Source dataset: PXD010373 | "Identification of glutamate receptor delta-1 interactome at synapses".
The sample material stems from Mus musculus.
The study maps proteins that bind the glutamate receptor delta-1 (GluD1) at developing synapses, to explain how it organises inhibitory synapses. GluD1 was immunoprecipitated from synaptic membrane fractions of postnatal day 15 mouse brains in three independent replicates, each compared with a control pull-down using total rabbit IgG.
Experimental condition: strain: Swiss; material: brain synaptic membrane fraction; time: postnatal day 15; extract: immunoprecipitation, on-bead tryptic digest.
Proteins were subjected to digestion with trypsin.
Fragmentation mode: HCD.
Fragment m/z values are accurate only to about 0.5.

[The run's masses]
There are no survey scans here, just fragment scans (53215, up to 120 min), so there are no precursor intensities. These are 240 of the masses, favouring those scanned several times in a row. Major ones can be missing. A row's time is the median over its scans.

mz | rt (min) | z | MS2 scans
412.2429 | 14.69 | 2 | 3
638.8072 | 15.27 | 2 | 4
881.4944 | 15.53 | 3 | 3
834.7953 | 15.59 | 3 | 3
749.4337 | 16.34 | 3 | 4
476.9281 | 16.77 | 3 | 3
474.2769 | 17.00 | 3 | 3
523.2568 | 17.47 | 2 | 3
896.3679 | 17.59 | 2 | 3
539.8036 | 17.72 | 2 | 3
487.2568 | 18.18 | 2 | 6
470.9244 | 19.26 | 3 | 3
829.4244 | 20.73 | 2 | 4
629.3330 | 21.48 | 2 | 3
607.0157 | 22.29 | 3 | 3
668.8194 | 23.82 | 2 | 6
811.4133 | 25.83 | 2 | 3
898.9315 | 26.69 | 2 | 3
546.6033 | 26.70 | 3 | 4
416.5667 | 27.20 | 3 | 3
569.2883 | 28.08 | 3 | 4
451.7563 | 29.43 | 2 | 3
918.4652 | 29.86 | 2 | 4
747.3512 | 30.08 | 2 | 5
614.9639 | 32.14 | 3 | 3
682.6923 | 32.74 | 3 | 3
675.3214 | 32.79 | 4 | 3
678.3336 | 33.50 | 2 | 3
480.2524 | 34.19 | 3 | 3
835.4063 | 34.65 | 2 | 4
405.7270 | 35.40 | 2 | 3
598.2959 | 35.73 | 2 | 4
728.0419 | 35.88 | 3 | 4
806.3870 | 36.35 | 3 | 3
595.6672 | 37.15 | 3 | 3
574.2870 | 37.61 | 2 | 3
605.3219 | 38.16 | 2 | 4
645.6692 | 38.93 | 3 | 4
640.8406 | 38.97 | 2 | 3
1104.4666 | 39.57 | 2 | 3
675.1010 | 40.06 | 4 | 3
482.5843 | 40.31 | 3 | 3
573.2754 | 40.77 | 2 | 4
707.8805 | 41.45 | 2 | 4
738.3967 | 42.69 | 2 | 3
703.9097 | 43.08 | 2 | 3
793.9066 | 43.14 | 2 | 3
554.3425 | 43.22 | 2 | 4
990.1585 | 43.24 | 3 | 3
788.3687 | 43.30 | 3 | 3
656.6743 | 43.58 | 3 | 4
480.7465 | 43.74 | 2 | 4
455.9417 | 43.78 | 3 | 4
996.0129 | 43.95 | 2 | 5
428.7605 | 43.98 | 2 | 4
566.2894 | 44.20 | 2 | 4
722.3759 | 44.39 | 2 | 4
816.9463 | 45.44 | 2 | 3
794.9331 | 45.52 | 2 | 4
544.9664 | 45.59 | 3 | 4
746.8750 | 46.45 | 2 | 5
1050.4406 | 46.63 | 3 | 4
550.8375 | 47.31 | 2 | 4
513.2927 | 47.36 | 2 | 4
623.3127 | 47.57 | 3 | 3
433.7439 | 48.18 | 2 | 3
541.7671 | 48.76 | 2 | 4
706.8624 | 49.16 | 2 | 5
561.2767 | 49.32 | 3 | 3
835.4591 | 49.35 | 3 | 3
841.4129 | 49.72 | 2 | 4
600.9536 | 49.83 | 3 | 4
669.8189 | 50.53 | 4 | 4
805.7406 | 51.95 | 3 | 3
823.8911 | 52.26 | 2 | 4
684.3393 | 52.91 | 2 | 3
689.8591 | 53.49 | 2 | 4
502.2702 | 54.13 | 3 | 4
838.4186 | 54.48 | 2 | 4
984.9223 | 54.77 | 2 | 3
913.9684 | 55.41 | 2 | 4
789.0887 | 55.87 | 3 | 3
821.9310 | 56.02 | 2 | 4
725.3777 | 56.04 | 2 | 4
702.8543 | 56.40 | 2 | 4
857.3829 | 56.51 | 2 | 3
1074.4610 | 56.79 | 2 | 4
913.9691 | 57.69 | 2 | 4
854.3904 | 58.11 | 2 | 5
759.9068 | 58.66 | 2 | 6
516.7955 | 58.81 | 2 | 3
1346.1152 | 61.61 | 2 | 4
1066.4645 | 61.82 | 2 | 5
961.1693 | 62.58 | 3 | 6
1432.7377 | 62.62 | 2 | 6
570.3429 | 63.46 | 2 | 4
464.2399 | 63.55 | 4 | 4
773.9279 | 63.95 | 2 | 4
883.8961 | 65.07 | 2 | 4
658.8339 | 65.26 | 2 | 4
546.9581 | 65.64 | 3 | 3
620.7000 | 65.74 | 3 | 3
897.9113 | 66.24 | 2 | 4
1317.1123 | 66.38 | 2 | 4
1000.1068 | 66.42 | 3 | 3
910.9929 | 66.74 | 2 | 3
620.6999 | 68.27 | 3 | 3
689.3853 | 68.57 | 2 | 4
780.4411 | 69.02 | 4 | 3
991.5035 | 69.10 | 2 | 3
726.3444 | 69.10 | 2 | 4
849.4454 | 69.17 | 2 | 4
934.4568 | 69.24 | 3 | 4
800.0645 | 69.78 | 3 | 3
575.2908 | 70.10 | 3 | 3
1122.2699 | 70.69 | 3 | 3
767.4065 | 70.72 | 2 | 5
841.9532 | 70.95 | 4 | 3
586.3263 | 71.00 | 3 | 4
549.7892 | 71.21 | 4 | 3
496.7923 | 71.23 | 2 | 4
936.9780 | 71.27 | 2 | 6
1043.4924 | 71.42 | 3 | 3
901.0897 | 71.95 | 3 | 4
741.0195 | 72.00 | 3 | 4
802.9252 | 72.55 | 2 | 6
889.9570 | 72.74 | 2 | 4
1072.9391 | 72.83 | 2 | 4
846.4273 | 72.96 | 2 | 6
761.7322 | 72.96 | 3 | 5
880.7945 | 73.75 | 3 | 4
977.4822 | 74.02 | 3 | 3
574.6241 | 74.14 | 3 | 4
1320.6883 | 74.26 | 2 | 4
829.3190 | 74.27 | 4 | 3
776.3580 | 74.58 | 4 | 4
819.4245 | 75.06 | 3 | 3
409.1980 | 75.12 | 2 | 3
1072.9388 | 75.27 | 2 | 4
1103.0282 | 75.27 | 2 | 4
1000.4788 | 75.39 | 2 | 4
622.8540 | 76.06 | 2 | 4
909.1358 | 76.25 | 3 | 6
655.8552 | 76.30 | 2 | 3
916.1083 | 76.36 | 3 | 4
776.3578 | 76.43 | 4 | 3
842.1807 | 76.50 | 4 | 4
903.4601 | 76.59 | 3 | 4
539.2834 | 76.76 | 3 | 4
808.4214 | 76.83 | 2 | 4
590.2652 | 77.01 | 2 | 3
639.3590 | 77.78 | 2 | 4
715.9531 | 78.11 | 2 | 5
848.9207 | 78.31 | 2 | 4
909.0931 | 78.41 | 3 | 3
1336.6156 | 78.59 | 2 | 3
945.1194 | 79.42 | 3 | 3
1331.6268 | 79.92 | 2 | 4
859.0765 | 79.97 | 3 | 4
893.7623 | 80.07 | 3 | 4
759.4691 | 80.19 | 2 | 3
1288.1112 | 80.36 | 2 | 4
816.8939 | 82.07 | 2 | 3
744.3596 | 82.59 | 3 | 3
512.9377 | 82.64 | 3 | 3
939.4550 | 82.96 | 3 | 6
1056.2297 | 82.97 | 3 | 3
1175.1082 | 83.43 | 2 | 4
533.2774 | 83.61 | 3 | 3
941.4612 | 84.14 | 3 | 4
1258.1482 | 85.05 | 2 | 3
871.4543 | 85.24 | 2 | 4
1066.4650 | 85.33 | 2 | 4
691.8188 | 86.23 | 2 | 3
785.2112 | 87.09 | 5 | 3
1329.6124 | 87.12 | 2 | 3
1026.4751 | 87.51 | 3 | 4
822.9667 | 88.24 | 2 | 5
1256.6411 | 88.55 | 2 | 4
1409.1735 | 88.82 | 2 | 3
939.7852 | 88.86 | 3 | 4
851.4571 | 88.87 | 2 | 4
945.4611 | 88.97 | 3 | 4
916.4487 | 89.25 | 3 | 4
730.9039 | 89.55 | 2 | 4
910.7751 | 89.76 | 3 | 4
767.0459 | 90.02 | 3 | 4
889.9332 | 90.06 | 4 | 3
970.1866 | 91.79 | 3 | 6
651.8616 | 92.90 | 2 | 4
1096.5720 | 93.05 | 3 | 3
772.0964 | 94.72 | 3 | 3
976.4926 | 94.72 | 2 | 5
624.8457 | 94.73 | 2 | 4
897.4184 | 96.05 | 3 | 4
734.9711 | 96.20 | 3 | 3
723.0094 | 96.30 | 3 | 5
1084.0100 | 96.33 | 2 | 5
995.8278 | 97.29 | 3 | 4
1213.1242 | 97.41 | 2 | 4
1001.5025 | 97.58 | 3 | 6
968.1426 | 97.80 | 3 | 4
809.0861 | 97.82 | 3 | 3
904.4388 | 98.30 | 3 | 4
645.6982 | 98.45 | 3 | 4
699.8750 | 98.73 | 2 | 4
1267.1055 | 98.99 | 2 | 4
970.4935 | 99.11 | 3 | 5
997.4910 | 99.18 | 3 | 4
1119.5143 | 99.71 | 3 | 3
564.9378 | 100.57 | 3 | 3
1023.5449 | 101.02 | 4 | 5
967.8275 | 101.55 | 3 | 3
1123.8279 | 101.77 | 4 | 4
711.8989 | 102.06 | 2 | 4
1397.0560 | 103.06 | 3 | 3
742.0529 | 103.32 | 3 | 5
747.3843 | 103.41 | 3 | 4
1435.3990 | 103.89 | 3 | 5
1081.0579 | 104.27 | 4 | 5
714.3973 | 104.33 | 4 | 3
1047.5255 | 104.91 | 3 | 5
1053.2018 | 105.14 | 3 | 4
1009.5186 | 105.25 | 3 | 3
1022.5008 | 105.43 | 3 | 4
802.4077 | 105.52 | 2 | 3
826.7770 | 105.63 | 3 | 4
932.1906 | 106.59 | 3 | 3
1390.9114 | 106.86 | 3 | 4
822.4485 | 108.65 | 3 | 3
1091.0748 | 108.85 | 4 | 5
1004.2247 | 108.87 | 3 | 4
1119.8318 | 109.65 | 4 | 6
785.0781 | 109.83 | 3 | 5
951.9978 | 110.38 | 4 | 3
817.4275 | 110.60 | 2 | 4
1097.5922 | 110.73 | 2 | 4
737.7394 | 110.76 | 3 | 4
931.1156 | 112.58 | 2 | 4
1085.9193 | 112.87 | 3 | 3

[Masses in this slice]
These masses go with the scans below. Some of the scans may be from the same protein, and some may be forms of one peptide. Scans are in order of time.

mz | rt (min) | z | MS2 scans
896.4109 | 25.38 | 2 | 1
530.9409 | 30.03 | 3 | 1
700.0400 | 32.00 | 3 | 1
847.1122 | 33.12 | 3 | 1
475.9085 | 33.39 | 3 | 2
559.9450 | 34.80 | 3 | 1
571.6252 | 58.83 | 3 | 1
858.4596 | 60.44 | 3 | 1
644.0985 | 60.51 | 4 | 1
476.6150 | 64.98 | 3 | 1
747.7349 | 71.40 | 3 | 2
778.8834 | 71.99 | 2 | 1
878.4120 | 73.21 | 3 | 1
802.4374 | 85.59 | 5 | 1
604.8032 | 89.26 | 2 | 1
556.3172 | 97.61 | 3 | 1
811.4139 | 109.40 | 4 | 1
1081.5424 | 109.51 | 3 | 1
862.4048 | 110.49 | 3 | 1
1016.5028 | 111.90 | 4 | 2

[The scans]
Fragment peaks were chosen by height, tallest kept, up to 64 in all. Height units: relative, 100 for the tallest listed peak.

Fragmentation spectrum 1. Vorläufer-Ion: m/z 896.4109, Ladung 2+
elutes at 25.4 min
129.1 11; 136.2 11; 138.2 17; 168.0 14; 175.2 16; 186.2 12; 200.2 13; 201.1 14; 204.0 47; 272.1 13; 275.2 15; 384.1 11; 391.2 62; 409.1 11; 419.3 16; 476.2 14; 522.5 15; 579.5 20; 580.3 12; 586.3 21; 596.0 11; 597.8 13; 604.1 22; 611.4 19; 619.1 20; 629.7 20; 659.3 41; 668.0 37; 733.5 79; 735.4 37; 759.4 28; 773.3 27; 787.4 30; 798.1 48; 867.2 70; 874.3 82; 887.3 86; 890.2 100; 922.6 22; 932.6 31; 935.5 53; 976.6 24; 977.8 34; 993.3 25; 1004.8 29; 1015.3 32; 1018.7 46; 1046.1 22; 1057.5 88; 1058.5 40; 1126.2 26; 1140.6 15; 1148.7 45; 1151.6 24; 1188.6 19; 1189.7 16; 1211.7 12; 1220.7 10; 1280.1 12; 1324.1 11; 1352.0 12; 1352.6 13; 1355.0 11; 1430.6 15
Potential peptides:
1) ADSSDKMPNDQALGSAGK - 0.90
Protein: Neogenin (Neo1, P97798)
Fragment ions: 129.1 -> y1-H2O; 186.2 -> y2-H2O; 204.0 -> y2; 275.2 -> y3; 419.3 -> y5; 476.2 -> b5; 586.3 -> b6-H2O or y7-NH3; 604.1 -> b6; 659.3 -> y13++; 735.4 -> b7; 887.3 -> p-H2O++; 1057.5 -> y11; 1058.5 -> y11 13C; 1188.6 -> y12; 1189.7 -> y12 13C; 1430.6 -> b14

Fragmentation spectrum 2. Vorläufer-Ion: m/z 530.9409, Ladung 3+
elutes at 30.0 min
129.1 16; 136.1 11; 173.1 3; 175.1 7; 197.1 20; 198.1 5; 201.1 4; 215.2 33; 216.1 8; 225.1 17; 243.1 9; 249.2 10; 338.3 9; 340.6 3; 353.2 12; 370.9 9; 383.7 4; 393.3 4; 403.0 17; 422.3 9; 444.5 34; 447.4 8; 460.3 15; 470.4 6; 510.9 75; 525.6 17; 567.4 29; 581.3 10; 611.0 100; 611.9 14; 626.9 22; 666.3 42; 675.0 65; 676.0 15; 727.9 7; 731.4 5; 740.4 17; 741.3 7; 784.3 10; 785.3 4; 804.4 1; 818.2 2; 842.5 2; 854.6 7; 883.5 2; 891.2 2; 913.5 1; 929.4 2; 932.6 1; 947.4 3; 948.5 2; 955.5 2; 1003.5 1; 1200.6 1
Potential peptides:
1) EIQSITDESRGSIR - 0.99
Protein: Solute carrier family 12 member 5 (Slc12a5, Q91V14)
Fragment ions: 215.2 -> a2; 243.1 -> b2; 338.3 -> y6++; 370.9 -> b3; 403.0 -> y7++; 460.3 -> y8++; 510.9 -> y9++; 567.4 -> y10++; 611.0 -> y11++; 675.0 -> y6; 676.0 -> y6 13C; 731.4 -> y13++

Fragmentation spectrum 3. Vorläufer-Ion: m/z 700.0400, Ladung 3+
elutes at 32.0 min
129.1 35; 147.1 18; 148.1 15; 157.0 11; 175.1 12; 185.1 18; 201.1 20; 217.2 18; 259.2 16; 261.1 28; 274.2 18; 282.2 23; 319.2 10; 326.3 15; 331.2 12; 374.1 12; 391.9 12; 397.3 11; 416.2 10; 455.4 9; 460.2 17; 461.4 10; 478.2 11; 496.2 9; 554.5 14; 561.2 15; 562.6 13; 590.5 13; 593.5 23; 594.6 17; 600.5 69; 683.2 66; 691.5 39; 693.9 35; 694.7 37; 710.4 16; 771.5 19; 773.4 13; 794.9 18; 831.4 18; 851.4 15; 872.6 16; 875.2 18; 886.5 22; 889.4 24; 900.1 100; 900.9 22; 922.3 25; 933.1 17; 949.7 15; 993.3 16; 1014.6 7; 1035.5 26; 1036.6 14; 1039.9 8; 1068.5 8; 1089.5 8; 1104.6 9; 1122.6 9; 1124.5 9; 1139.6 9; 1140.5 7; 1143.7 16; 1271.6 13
Potential peptides:
1) LSVPLKADGKEEGVSQPESK - 0.99
Protein: AT-rich interactive domain-containing protein 1B (Arid1b, E9Q4N7)
Fragment ions: 129.1 -> y1-H2O; 147.1 -> y1; 201.1 -> b2; 217.2 -> y2-NH3; 282.2 -> b3-H2O; 397.3 -> b4; 416.2 -> y8++; 460.2 -> y4; 600.5 -> y17+++ or y11-H2O++; 691.5 -> b7-H2O; 693.9 -> p-H2O+++; 794.9 -> y15++; 831.4 -> y8; 851.4 -> y16++; 900.1 -> y17++; 933.1 -> b18++; 949.7 -> y18++; 993.3 -> y19++; 1089.5 -> y10

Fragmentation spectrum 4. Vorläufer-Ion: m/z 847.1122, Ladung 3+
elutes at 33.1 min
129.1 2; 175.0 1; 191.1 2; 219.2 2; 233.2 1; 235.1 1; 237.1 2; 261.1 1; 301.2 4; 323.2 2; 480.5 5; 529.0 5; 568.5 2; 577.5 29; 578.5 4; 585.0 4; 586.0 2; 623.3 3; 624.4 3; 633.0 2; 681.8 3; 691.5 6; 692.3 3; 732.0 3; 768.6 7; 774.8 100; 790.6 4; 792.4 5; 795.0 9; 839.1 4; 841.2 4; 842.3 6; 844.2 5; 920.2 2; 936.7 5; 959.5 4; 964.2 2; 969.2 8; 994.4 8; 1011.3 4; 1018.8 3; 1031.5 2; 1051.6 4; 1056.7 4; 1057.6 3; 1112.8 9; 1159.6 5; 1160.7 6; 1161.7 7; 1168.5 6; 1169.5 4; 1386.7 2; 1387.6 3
Potential peptides:
1) FAPPAESGSPSKETPPPPAAPPKPGK - 0.99
Protein: Ras association (RalGDS/AF-6) and pleckstrin homology domains 1 (Raph1, F2Z3U3)
Fragment ions: 219.2 -> b2; 301.2 -> y3; 480.5 -> y10++; 529.0 -> y11++; 577.5 -> y12++; 623.3 -> y6; 774.8 -> y24+++; 841.2 -> p-H2O+++; 844.2 -> b9; 959.5 -> y10; 964.2 -> y20++; 1056.7 -> y11; 1057.6 -> y11 13C; 1112.8 -> y23++; 1159.6 -> b24-H2O++; 1168.5 -> b24++; 1386.7 -> b14

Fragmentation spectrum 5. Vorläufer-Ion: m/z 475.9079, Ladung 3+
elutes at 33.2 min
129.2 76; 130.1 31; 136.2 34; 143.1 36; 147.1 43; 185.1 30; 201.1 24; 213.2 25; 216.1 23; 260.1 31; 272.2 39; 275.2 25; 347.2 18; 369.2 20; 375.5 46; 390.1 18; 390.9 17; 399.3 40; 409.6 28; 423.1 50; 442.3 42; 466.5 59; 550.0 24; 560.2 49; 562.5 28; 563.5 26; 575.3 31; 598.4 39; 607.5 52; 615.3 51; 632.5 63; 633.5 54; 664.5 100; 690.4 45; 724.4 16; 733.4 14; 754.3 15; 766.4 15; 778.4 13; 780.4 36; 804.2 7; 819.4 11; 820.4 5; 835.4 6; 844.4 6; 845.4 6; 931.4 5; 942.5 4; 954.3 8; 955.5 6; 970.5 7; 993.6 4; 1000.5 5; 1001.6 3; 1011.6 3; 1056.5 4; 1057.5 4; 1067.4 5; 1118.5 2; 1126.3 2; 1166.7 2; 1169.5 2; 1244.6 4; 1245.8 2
Potential peptides:
1) EHLYFEM[Oxidation]VTIK - 0.80
Protein: BOS complex subunit NOMO1 (Nomo1, Q6GQT9), if the peptide is right
Fragment ions: 129.2 -> y1-H2O; 136.2 -> immonium Y; 147.1 -> y1; 260.1 -> y2; 272.2 -> b4++; 369.2 -> y6++; 442.3 -> y7++; 607.5 -> y5; 690.4 -> b5; 819.4 -> b6; 820.4 -> b6 13C; 1166.7 -> b9

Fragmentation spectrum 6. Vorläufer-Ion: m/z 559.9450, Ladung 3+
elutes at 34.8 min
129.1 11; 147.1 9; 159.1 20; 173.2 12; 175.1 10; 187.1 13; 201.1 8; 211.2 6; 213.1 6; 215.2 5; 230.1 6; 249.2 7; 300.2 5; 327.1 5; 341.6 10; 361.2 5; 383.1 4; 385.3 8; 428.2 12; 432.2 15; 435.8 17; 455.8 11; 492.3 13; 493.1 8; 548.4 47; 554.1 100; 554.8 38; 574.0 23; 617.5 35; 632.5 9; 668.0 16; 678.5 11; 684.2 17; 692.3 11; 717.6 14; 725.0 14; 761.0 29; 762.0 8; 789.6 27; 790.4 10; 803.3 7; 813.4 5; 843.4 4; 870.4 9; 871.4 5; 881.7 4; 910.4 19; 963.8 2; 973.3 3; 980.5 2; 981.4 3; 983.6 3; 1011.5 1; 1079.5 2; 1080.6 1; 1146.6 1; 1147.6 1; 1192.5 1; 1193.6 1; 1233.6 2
Potential peptides:
1) QTNTSYLTSHLAADR - 0.99
Protein: Casein kinase I isoform gamma-1 (Csnk1g1, Q8BTH8)
Fragment ions: 175.1 -> y1; 213.1 -> b2-NH3; 230.1 -> b2; 327.1 -> b3-NH3; 341.6 -> y6++; 361.2 -> y3; 383.1 -> y10+++; 385.3 -> y7++; 428.2 -> b4-NH3; 432.2 -> y4; 435.8 -> y8++; 492.3 -> y9++; 554.1 -> p-H2O+++; 574.0 -> y10++; 617.5 -> y11++; 668.0 -> y12++; 725.0 -> y13++; 870.4 -> y8; 871.4 -> y8 13C; 983.6 -> y9; 1146.6 -> y10; 1147.6 -> y10 13C; 1233.6 -> y11

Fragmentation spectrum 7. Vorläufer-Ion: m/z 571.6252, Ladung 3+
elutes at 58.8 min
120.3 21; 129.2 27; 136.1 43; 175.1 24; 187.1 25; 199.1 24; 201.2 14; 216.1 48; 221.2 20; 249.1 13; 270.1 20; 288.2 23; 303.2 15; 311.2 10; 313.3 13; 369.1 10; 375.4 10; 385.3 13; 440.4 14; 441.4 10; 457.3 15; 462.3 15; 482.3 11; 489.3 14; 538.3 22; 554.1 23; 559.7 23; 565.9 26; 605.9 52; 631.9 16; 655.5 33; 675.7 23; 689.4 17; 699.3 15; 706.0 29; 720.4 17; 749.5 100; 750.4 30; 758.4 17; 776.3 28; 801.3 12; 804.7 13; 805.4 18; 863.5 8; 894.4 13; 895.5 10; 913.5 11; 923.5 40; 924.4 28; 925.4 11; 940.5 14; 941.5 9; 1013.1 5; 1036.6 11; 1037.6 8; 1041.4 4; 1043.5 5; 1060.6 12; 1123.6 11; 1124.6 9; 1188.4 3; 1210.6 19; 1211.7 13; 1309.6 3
Potential peptides:
1) SQSTVSSIFSEAWKR - 0.99
Protein: Ras association (RalGDS/AF-6) and pleckstrin homology domains 1 (Raph1, F2Z3U3)
Fragment ions: 175.1 -> y1; 199.1 -> b2-NH3; 216.1 -> b2; 303.2 -> y2; 375.4 -> y9+++; 462.3 -> y7++; 489.3 -> y3; 565.9 -> p-H2O+++; 605.9 -> y10++; 655.5 -> y11++; 689.4 -> y5; 706.0 -> y12++ or b13++; 749.5 -> y13++; 758.4 -> y6-H2O; 776.3 -> y6; 923.5 -> y7; 924.4 -> y7 13C; 1036.6 -> y8; 1037.6 -> y8 13C; 1123.6 -> y9; 1124.6 -> y9 13C; 1210.6 -> y10; 1211.7 -> y10 13C; 1309.6 -> y11

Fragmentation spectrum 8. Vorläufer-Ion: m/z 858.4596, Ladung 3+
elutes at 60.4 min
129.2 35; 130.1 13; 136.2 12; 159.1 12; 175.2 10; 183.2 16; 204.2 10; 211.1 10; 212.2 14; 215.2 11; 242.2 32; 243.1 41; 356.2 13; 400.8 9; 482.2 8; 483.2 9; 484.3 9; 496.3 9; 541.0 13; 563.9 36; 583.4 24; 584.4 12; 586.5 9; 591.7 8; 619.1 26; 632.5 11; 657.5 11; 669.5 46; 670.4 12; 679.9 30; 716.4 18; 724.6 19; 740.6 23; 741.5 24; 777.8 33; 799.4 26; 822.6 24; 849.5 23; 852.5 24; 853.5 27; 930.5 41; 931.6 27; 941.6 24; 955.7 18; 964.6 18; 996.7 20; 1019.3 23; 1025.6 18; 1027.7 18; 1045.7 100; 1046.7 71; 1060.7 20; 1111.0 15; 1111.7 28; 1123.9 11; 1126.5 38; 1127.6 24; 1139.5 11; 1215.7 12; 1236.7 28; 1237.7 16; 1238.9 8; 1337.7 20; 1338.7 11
Potential peptides:
1) LELKPIDKSPDPNPVMTDTPIPR - 0.99
Protein: Neogenin (Neo1, P97798)
Fragment ions: 175.2 -> y1; 215.2 -> a2; 243.1 -> b2; 356.2 -> b3; 482.2 -> y4; 484.3 -> b4; 563.9 -> y10++; 583.4 -> y5; 584.4 -> y5 13C; 619.1 -> b11++; 669.5 -> y12++; 724.6 -> b13++; 777.8 -> y21+++; 799.4 -> y7; 822.6 -> b15++; 852.5 -> p-H2O+++; 930.5 -> y8; 931.6 -> y8 13C; 1045.7 -> y19++; 1126.5 -> y10; 1127.6 -> y10 13C; 1236.7 -> b11; 1237.7 -> b11 13C; 1337.7 -> y12; 1338.7 -> y12 13C

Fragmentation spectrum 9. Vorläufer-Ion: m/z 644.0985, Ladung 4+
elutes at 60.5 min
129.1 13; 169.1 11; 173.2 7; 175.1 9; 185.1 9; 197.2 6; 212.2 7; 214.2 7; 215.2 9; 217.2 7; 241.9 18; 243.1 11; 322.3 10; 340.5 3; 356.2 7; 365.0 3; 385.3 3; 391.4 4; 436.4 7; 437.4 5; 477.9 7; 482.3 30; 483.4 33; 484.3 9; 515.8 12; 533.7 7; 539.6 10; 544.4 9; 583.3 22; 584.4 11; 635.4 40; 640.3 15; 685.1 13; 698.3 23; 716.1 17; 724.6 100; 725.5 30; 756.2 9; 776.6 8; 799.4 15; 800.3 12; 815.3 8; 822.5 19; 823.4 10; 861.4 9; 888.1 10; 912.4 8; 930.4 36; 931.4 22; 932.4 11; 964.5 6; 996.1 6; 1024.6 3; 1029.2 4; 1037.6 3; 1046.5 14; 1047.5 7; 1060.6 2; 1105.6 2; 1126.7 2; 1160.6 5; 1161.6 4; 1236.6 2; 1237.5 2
The same neutral mass as scan 8, at another charge and at about the same time. Recurring here: scan 8's b11, b13++, b15++, y1, y4, y5, y7 and y8.
Potential peptides:
1) LELKPIDKSPDPNPVMTDTPIPR - 0.99
Protein: Neogenin (Neo1, P97798)
Fragment ions: 175.1 -> y1; 215.2 -> a2; 241.9 -> y4++; 356.2 -> b3; 385.3 -> y3; 482.3 -> y4; 483.4 -> b13+++; 583.3 -> y5; 584.4 -> y5 13C; 698.3 -> y6; 724.6 -> b13++; 799.4 -> y7; 822.5 -> b15++; 888.1 -> b16++; 912.4 -> y8-H2O; 930.4 -> y8; 931.4 -> y8 13C; 996.1 -> b18++; 1024.6 -> b9; 1046.5 -> b19++; 1236.6 -> b11

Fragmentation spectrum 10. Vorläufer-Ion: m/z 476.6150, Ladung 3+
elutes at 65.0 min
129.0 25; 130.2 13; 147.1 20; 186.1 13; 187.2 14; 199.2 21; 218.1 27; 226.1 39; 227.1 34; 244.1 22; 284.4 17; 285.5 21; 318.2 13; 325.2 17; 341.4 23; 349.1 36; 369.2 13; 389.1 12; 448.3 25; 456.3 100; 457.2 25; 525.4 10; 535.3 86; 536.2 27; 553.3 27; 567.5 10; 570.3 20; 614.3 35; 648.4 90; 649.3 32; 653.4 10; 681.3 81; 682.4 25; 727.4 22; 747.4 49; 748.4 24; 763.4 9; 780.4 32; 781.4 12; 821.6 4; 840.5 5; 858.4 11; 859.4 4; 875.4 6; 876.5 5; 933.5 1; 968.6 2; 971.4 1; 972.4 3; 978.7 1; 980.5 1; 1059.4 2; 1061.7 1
Potential peptides:
1) KDVLPQVLSVMAK - 0.99
Protein: PNMA family member 8B (Pnma8b, G3X9N3)
Fragment ions: 129.0 -> y1-H2O; 147.1 -> y1; 218.1 -> y2; 226.1 -> b2-H2O; 244.1 -> b2; 341.4 -> b6++; 349.1 -> y3; 448.3 -> y4; 456.3 -> b4; 457.2 -> b4 13C; 535.3 -> y5; 553.3 -> b5; 648.4 -> y6; 649.3 -> y6 13C; 681.3 -> b6; 682.4 -> b6 13C; 747.4 -> y7; 748.4 -> y7 13C; 763.4 -> b7-NH3; 780.4 -> b7; 781.4 -> b7 13C; 875.4 -> y8; 972.4 -> y9; 980.5 -> b9

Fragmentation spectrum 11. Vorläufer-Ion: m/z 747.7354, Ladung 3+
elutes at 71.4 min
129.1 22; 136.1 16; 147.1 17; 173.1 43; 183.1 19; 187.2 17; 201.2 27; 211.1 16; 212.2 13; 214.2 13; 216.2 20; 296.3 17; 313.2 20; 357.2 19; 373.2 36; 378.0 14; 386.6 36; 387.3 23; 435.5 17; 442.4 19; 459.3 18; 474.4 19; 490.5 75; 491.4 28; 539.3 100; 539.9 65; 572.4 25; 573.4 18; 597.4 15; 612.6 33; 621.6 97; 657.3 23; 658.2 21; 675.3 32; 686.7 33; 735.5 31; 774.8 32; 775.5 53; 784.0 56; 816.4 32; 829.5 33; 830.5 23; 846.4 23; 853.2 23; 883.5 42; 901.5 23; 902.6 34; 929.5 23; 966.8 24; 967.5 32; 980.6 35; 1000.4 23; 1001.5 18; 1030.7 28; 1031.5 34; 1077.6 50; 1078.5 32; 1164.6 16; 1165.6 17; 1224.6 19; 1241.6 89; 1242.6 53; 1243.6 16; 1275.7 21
Potential peptides:
1) QIASQFPPPPTPPPVDSQPLK - 0.99
Protein: Ras association (RalGDS/AF-6) and pleckstrin homology domains 1 (Raph1, F2Z3U3)
Fragment ions: 129.1 -> y1-H2O; 147.1 -> y1; 214.2 -> a2; 313.2 -> b3; 357.2 -> y3; 435.5 -> b8++; 442.4 -> y8++; 539.3 -> y10++; 572.4 -> y5; 657.3 -> b6-H2O; 675.3 -> b6; 686.7 -> y13++; 735.5 -> y14++; 784.0 -> y15++; 883.5 -> y8; 980.6 -> y9; 1000.4 -> y19++; 1077.6 -> y10; 1078.5 -> y10 13C; 1164.6 -> b11; 1275.7 -> y12

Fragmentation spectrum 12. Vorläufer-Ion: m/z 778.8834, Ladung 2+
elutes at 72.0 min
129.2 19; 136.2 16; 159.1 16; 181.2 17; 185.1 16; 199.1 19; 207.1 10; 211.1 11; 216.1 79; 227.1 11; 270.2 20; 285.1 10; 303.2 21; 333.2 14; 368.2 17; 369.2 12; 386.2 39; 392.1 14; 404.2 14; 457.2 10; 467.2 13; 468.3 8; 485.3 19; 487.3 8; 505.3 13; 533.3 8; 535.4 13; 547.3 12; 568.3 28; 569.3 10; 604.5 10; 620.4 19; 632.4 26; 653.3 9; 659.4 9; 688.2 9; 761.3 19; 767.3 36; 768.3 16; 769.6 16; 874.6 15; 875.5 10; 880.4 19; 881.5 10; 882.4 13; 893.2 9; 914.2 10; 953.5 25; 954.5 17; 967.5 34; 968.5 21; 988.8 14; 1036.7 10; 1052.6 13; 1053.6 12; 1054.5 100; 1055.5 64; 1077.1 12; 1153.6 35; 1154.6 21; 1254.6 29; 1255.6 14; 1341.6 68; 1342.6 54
Relative to scan 7, the neutral mass is about 156.10 Da lighter. Shared peaks include that scan's b2. Moved by the same mass: that scan's y3 to 333.2 (y2 here), y5 to 533.3 (y4 here), y6 to 620.4 (y5 here), y7 to 767.3 (y6 here), y8 to 880.4 (y7 here).
Potential peptides:
1) SQSTVSSIFSEAWK - 0.99
Protein: Ras association (RalGDS/AF-6) and pleckstrin homology domains 1 (Raph1, F2Z3U3)
Fragment ions: 159.1 -> immonium W; 199.1 -> b2-NH3; 216.1 -> b2; 285.1 -> b3-H2O; 303.2 -> b3; 333.2 -> y2; 386.2 -> b4-H2O or y3-H2O; 404.2 -> y3 or b4; 485.3 -> b5-H2O; 533.3 -> y4; 620.4 -> y5; 659.4 -> b7-H2O; 767.3 -> y6; 768.3 -> y6 13C; 880.4 -> y7; 881.5 -> y7 13C; 967.5 -> y8; 968.5 -> y8 13C; 1054.5 -> y9; 1055.5 -> y9 13C; 1153.6 -> y10; 1154.6 -> y10 13C; 1254.6 -> y11; 1255.6 -> y11 13C; 1341.6 -> y12; 1342.6 -> y12 13C

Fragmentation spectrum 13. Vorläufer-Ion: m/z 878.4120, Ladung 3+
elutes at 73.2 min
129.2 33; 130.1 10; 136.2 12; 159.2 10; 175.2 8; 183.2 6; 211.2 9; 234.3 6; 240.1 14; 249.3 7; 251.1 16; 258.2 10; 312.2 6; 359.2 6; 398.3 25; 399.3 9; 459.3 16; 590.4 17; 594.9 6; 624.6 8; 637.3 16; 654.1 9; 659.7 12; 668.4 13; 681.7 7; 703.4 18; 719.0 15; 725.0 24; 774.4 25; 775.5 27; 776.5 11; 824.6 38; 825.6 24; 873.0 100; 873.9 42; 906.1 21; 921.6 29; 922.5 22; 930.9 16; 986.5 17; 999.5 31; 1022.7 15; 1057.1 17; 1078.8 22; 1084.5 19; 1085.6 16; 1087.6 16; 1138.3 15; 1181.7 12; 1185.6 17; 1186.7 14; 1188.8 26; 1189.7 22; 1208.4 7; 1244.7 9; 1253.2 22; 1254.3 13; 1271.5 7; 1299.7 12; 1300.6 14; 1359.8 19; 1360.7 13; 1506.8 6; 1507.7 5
Potential peptides:
1) KETYDWYPNHNTYFALMGNLR - 0.99
Protein: Small ribosomal subunit protein mS33 (Mrps33, Q9D2R8)
Fragment ions: 136.2 -> immonium Y; 159.2 -> immonium W; 175.2 -> y1; 240.1 -> b2-H2O; 258.2 -> b2; 359.2 -> b3; 459.3 -> y4; 590.4 -> y5; 637.3 -> b5; 703.4 -> y6; 719.0 -> y12++; 725.0 -> b11++; 774.4 -> y7; 775.5 -> b12++; 824.6 -> y14++; 906.1 -> y15++; 921.6 -> y8; 922.5 -> y8 13C; 930.9 -> b14++; 986.5 -> b7; 1022.7 -> b16++; 1084.5 -> y9; 1085.6 -> y9 13C; 1138.3 -> y18++; 1185.6 -> y10; 1186.7 -> y10 13C; 1188.8 -> y19++; 1253.2 -> y20++; 1299.7 -> y11

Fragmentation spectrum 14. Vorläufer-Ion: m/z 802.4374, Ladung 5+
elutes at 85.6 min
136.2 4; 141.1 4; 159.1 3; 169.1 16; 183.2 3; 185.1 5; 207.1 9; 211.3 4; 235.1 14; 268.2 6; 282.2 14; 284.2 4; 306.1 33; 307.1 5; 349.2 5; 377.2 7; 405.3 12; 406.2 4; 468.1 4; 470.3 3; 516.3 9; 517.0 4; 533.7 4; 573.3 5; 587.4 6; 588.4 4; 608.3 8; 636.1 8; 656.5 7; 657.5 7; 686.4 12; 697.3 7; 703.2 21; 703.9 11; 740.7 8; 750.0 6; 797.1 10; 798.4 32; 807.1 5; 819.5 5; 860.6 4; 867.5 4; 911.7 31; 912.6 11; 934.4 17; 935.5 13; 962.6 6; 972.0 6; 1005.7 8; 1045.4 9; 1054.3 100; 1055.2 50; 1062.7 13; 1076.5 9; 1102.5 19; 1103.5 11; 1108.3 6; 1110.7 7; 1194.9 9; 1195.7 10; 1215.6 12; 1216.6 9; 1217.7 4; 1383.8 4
Potential peptides:
1) SFAVPAIPPPGPPLYDPALPSTPLLSQQALNHHIHSVK as its M+1 isotope - 0.85
Protein: Neogenin (Neo1, P97798)
Fragment ions: 136.2 -> immonium Y; 207.1 -> a2; 235.1 -> b2; 306.1 -> b3; 377.2 -> a4; 405.3 -> b4; 406.2 -> b4 13C; 470.3 -> y4; 573.3 -> b6; 686.4 -> b7; 703.2 -> y19+++ or y6-NH3; 750.0 -> y13++; 797.1 -> y22+++; 911.7 -> y16++; 1005.7 -> y18++; 1054.3 -> y19++; 1110.7 -> y20++; 1194.9 -> y22++

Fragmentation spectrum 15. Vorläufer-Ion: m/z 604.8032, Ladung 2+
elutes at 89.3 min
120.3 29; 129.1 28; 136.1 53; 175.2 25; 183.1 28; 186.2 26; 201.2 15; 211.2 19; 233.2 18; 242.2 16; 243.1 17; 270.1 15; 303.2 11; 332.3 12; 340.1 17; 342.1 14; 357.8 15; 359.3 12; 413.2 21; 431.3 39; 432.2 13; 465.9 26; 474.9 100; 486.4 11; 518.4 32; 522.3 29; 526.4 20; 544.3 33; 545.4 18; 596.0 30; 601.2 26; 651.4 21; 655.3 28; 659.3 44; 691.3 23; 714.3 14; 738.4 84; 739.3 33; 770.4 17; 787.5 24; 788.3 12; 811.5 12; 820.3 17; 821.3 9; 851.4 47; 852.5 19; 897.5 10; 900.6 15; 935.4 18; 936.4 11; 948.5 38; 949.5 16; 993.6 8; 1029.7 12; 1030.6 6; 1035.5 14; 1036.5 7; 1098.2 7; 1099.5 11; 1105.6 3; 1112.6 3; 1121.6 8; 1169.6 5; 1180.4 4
Potential peptides:
1) [Acetyl]-MSPLSEYALR - 0.99
Protein: Small ribosomal subunit protein mS33 (Mrps33, Q9D2R8)
Fragment ions: 136.1 -> immonium Y; 175.2 -> y1; 233.2 -> a2; 243.1 -> b2-H2O; 340.1 -> b3-H2O; 359.3 -> y3; 474.9 -> y8++; 518.4 -> y9++; 522.3 -> y4; 596.0 -> p-H2O++; 651.4 -> y5; 738.4 -> y6; 739.3 -> y6 13C; 851.4 -> y7; 852.5 -> y7 13C; 948.5 -> y8; 949.5 -> y8 13C; 1035.5 -> y9; 1036.5 -> y9 13C

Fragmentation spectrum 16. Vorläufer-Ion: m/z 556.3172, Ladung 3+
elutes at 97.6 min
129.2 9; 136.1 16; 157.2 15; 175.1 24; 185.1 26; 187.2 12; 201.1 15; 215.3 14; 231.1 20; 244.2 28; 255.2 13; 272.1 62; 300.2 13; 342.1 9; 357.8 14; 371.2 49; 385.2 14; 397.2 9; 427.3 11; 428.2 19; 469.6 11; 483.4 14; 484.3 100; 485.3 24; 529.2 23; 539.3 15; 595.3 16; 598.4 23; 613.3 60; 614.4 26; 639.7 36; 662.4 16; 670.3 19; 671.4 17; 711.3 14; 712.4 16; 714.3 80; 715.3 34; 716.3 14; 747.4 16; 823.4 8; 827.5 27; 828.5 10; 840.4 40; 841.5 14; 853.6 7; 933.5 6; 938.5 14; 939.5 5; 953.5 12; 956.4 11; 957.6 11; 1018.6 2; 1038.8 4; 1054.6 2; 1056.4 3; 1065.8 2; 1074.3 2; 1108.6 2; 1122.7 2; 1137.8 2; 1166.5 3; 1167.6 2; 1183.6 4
Potential peptides:
1) IAQDLGLELTELVPR - 0.99
Protein: Protocadherin alpha-4 (Pcdha4, O88689) (or a close relative)
Fragment ions: 175.1 -> y1; 185.1 -> b2; 255.2 -> y2-NH3; 272.1 -> y2; 357.8 -> y6++; 371.2 -> y3; 428.2 -> b4; 484.3 -> y4; 485.3 -> y4 13C; 595.3 -> y5-H2O; 598.4 -> b6; 613.3 -> y5; 614.4 -> y5 13C; 639.7 -> b12-H2O++; 711.3 -> b7; 714.3 -> y6; 715.3 -> y6 13C; 747.4 -> b14++; 823.4 -> b8-NH3; 827.5 -> y7; 828.5 -> y7 13C; 840.4 -> b8; 841.5 -> b8 13C; 938.5 -> y8-H2O; 953.5 -> b9; 956.4 -> y8; 1054.6 -> b10; 1108.6 -> y10-H2O; 1166.5 -> b11-NH3; 1167.6 -> b11-NH3 13C; 1183.6 -> b11

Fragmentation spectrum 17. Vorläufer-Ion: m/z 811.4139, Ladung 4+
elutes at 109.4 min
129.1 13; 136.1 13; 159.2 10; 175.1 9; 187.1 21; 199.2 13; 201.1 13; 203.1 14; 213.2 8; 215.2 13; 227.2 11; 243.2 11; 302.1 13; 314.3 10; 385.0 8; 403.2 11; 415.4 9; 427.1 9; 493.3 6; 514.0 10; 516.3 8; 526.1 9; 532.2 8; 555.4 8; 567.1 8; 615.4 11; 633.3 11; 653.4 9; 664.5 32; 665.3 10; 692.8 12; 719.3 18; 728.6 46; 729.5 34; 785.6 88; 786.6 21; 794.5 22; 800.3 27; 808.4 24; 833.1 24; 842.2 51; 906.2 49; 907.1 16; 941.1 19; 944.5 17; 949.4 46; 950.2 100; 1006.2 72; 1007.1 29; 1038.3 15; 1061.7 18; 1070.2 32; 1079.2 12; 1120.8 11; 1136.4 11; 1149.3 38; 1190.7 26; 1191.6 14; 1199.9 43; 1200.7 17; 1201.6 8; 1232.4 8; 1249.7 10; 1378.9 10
Potential peptides:
1) SDVTETLVTGTQLSQLIEGLDRGTEYNFR - 0.99
Protein: Neogenin (Neo1, P97798)
Fragment ions: 136.1 -> immonium Y; 175.1 -> y1; 203.1 -> b2; 302.1 -> b3; 403.2 -> b4; 415.4 -> y6++; 532.2 -> b5; 615.4 -> b6-H2O; 633.3 -> b6; 664.5 -> y11++; 785.6 -> y13++; 800.3 -> y21+++; 833.1 -> y14-H2O++ or y22+++; 842.2 -> y14++; 906.2 -> y15++; 949.4 -> y16++; 1006.2 -> y17++; 1070.2 -> y18++; 1120.8 -> y19++; 1149.3 -> y20++; 1190.7 -> y21-H2O++; 1199.9 -> y21++

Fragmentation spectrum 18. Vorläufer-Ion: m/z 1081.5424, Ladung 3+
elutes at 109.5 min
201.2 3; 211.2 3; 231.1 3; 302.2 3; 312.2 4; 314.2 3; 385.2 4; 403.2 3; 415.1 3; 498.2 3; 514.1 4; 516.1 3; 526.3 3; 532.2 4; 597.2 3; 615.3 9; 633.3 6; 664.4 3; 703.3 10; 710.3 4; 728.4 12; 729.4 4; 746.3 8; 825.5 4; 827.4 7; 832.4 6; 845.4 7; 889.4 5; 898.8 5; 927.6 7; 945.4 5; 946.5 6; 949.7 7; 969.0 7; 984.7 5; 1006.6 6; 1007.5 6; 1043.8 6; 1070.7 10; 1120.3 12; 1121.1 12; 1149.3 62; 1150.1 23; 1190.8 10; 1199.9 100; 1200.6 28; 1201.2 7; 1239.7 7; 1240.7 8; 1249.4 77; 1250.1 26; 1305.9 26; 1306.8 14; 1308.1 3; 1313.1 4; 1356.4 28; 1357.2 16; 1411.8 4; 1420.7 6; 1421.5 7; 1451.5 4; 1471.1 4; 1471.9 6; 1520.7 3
Same neutral mass as scan 17, at another charge and at about the same time. Shared peaks include that scan's b3, b4, b5, b6, y6++, y19++, y20++ and y21++.
Potential peptides:
1) SDVTETLVTGTQLSQLIEGLDRGTEYNFR - 0.90
Protein: Neogenin (Neo1, P97798)
Fragment ions: 302.2 -> b3; 385.2 -> b4-H2O; 403.2 -> b4; 415.1 -> y6++; 514.1 -> b5-H2O; 532.2 -> b5; 615.3 -> b6-H2O; 633.3 -> b6; 710.3 -> y5-H2O; 728.4 -> y5; 729.4 -> y5 13C; 746.3 -> b7; 845.4 -> b8; 946.5 -> b9; 1043.8 -> b20++; 1121.1 -> y19++; 1149.3 -> y20++; 1190.8 -> y21-H2O++; 1199.9 -> y21++; 1249.4 -> y22++; 1305.9 -> y23++; 1356.4 -> y24++; 1420.7 -> y25++; 1471.1 -> y26++; 1520.7 -> y27++

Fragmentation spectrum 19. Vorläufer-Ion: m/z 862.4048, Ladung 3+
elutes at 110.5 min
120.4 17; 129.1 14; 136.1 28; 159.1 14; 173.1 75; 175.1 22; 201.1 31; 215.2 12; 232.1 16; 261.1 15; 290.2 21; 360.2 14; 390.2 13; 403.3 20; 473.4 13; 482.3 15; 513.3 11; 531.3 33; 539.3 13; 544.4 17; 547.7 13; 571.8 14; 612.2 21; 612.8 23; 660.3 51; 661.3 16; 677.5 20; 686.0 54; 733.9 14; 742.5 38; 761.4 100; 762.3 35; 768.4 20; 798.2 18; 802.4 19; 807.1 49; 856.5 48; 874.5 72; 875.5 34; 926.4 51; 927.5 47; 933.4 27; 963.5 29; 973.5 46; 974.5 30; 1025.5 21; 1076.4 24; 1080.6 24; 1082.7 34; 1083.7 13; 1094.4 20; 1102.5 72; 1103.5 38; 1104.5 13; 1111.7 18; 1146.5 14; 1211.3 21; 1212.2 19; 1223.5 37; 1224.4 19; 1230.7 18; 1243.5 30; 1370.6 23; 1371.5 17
Potential peptides:
1) NRNGDENYMEFLEVLTEQLDR - 0.99
Protein: Solute carrier family 12 member 5 (Slc12a5, Q91V14)
Fragment ions: 136.1 -> immonium Y; 175.1 -> y1; 290.2 -> y2; 403.3 -> y3; 482.3 -> b8++; 513.3 -> y4-H2O; 531.3 -> y4; 547.7 -> b9++; 612.2 -> b10++; 660.3 -> y5; 661.3 -> y5 13C; 686.0 -> b11++; 742.5 -> b12++; 761.4 -> y6; 762.3 -> y6 13C; 807.1 -> b13++; 874.5 -> y7; 875.5 -> y7 13C; 963.5 -> b8 or b16++; 973.5 -> y8; 974.5 -> y8 13C; 1076.4 -> b9-H2O; 1094.4 -> b9; 1102.5 -> y9; 1103.5 -> y9 13C; 1223.5 -> b10; 1224.4 -> b10 13C; 1370.6 -> b11; 1371.5 -> b11 13C

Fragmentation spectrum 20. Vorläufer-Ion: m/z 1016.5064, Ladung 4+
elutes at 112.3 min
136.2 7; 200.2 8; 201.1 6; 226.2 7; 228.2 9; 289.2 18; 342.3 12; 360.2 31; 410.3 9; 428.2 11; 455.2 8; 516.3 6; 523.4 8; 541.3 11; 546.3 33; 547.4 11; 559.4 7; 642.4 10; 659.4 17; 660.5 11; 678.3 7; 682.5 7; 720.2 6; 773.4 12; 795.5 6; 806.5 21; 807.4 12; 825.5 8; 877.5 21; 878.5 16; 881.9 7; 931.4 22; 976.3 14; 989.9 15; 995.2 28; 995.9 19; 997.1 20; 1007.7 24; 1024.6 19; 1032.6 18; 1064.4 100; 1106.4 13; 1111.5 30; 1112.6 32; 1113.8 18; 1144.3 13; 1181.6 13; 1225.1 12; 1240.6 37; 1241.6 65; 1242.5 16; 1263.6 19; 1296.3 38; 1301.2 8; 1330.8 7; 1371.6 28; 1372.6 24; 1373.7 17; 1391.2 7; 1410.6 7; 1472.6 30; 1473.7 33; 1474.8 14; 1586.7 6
Potential peptides: unidentified

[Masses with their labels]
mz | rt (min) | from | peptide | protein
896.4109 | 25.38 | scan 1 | ADSSDKMPNDQALGSAGK | Neo1
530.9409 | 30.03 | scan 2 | EIQSITDESRGSIR | Slc12a5
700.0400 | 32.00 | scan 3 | LSVPLKADGKEEGVSQPESK | Arid1b
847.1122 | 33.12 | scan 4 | FAPPAESGSPSKETPPPPAAPPKPGK | Raph1
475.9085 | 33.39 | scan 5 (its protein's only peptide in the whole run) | EHLYFEM[Oxidation]VTIK (uncertain) | Nomo1, if the peptide is right (rests on one peptide)
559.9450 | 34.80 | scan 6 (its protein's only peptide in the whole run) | QTNTSYLTSHLAADR | Csnk1g1 (rests on one peptide)
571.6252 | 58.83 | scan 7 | SQSTVSSIFSEAWKR | Raph1
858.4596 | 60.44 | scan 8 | LELKPIDKSPDPNPVMTDTPIPR | Neo1
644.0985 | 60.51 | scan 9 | LELKPIDKSPDPNPVMTDTPIPR | Neo1
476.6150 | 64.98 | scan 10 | KDVLPQVLSVMAK | Pnma8b
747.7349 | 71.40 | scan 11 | QIASQFPPPPTPPPVDSQPLK | Raph1
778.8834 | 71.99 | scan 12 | SQSTVSSIFSEAWK | Raph1
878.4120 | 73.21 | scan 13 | KETYDWYPNHNTYFALMGNLR | Mrps33
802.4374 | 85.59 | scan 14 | SFAVPAIPPPGPPLYDPALPSTPLLSQQALNHHIHSVK as its M+1 isotope | Neo1
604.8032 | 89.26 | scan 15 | [Acetyl]-MSPLSEYALR | Mrps33
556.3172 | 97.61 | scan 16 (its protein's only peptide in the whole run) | IAQDLGLELTELVPR | Pcdha4 (or a close relative) (rests on one peptide)
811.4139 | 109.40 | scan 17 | SDVTETLVTGTQLSQLIEGLDRGTEYNFR | Neo1
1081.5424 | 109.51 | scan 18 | SDVTETLVTGTQLSQLIEGLDRGTEYNFR | Neo1
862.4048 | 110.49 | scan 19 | NRNGDENYMEFLEVLTEQLDR | Slc12a5
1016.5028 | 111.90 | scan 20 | unassigned | -

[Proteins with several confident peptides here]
- Scans 1, 8, 9, 14, 17 and 18: 4 peptides of Neogenin (Neo1, P97798). These scans cover residues 711-739, 1085-1102, 1201-1223 and 1392-1429 of its 1492 residues.
- Scans 2 and 19: 2 peptides of Solute carrier family 12 member 5 (Slc12a5, Q91V14). These scans cover residues 952-965 and 1102-1122 of its 1138 residues.
- Scans 4, 7, 11 and 12: 4 peptides of Ras association (RalGDS/AF-6) and pleckstrin homology domains 1 (Raph1, F2Z3U3). These scans cover residues 570-584, 869-889 and 1019-1044 of its 1266 residues.
- Scans 13 and 15: 2 peptides of Small ribosomal subunit protein mS33 (Mrps33, Q9D2R8). These scans cover residues 1-10 and 46-66 of its 106 residues.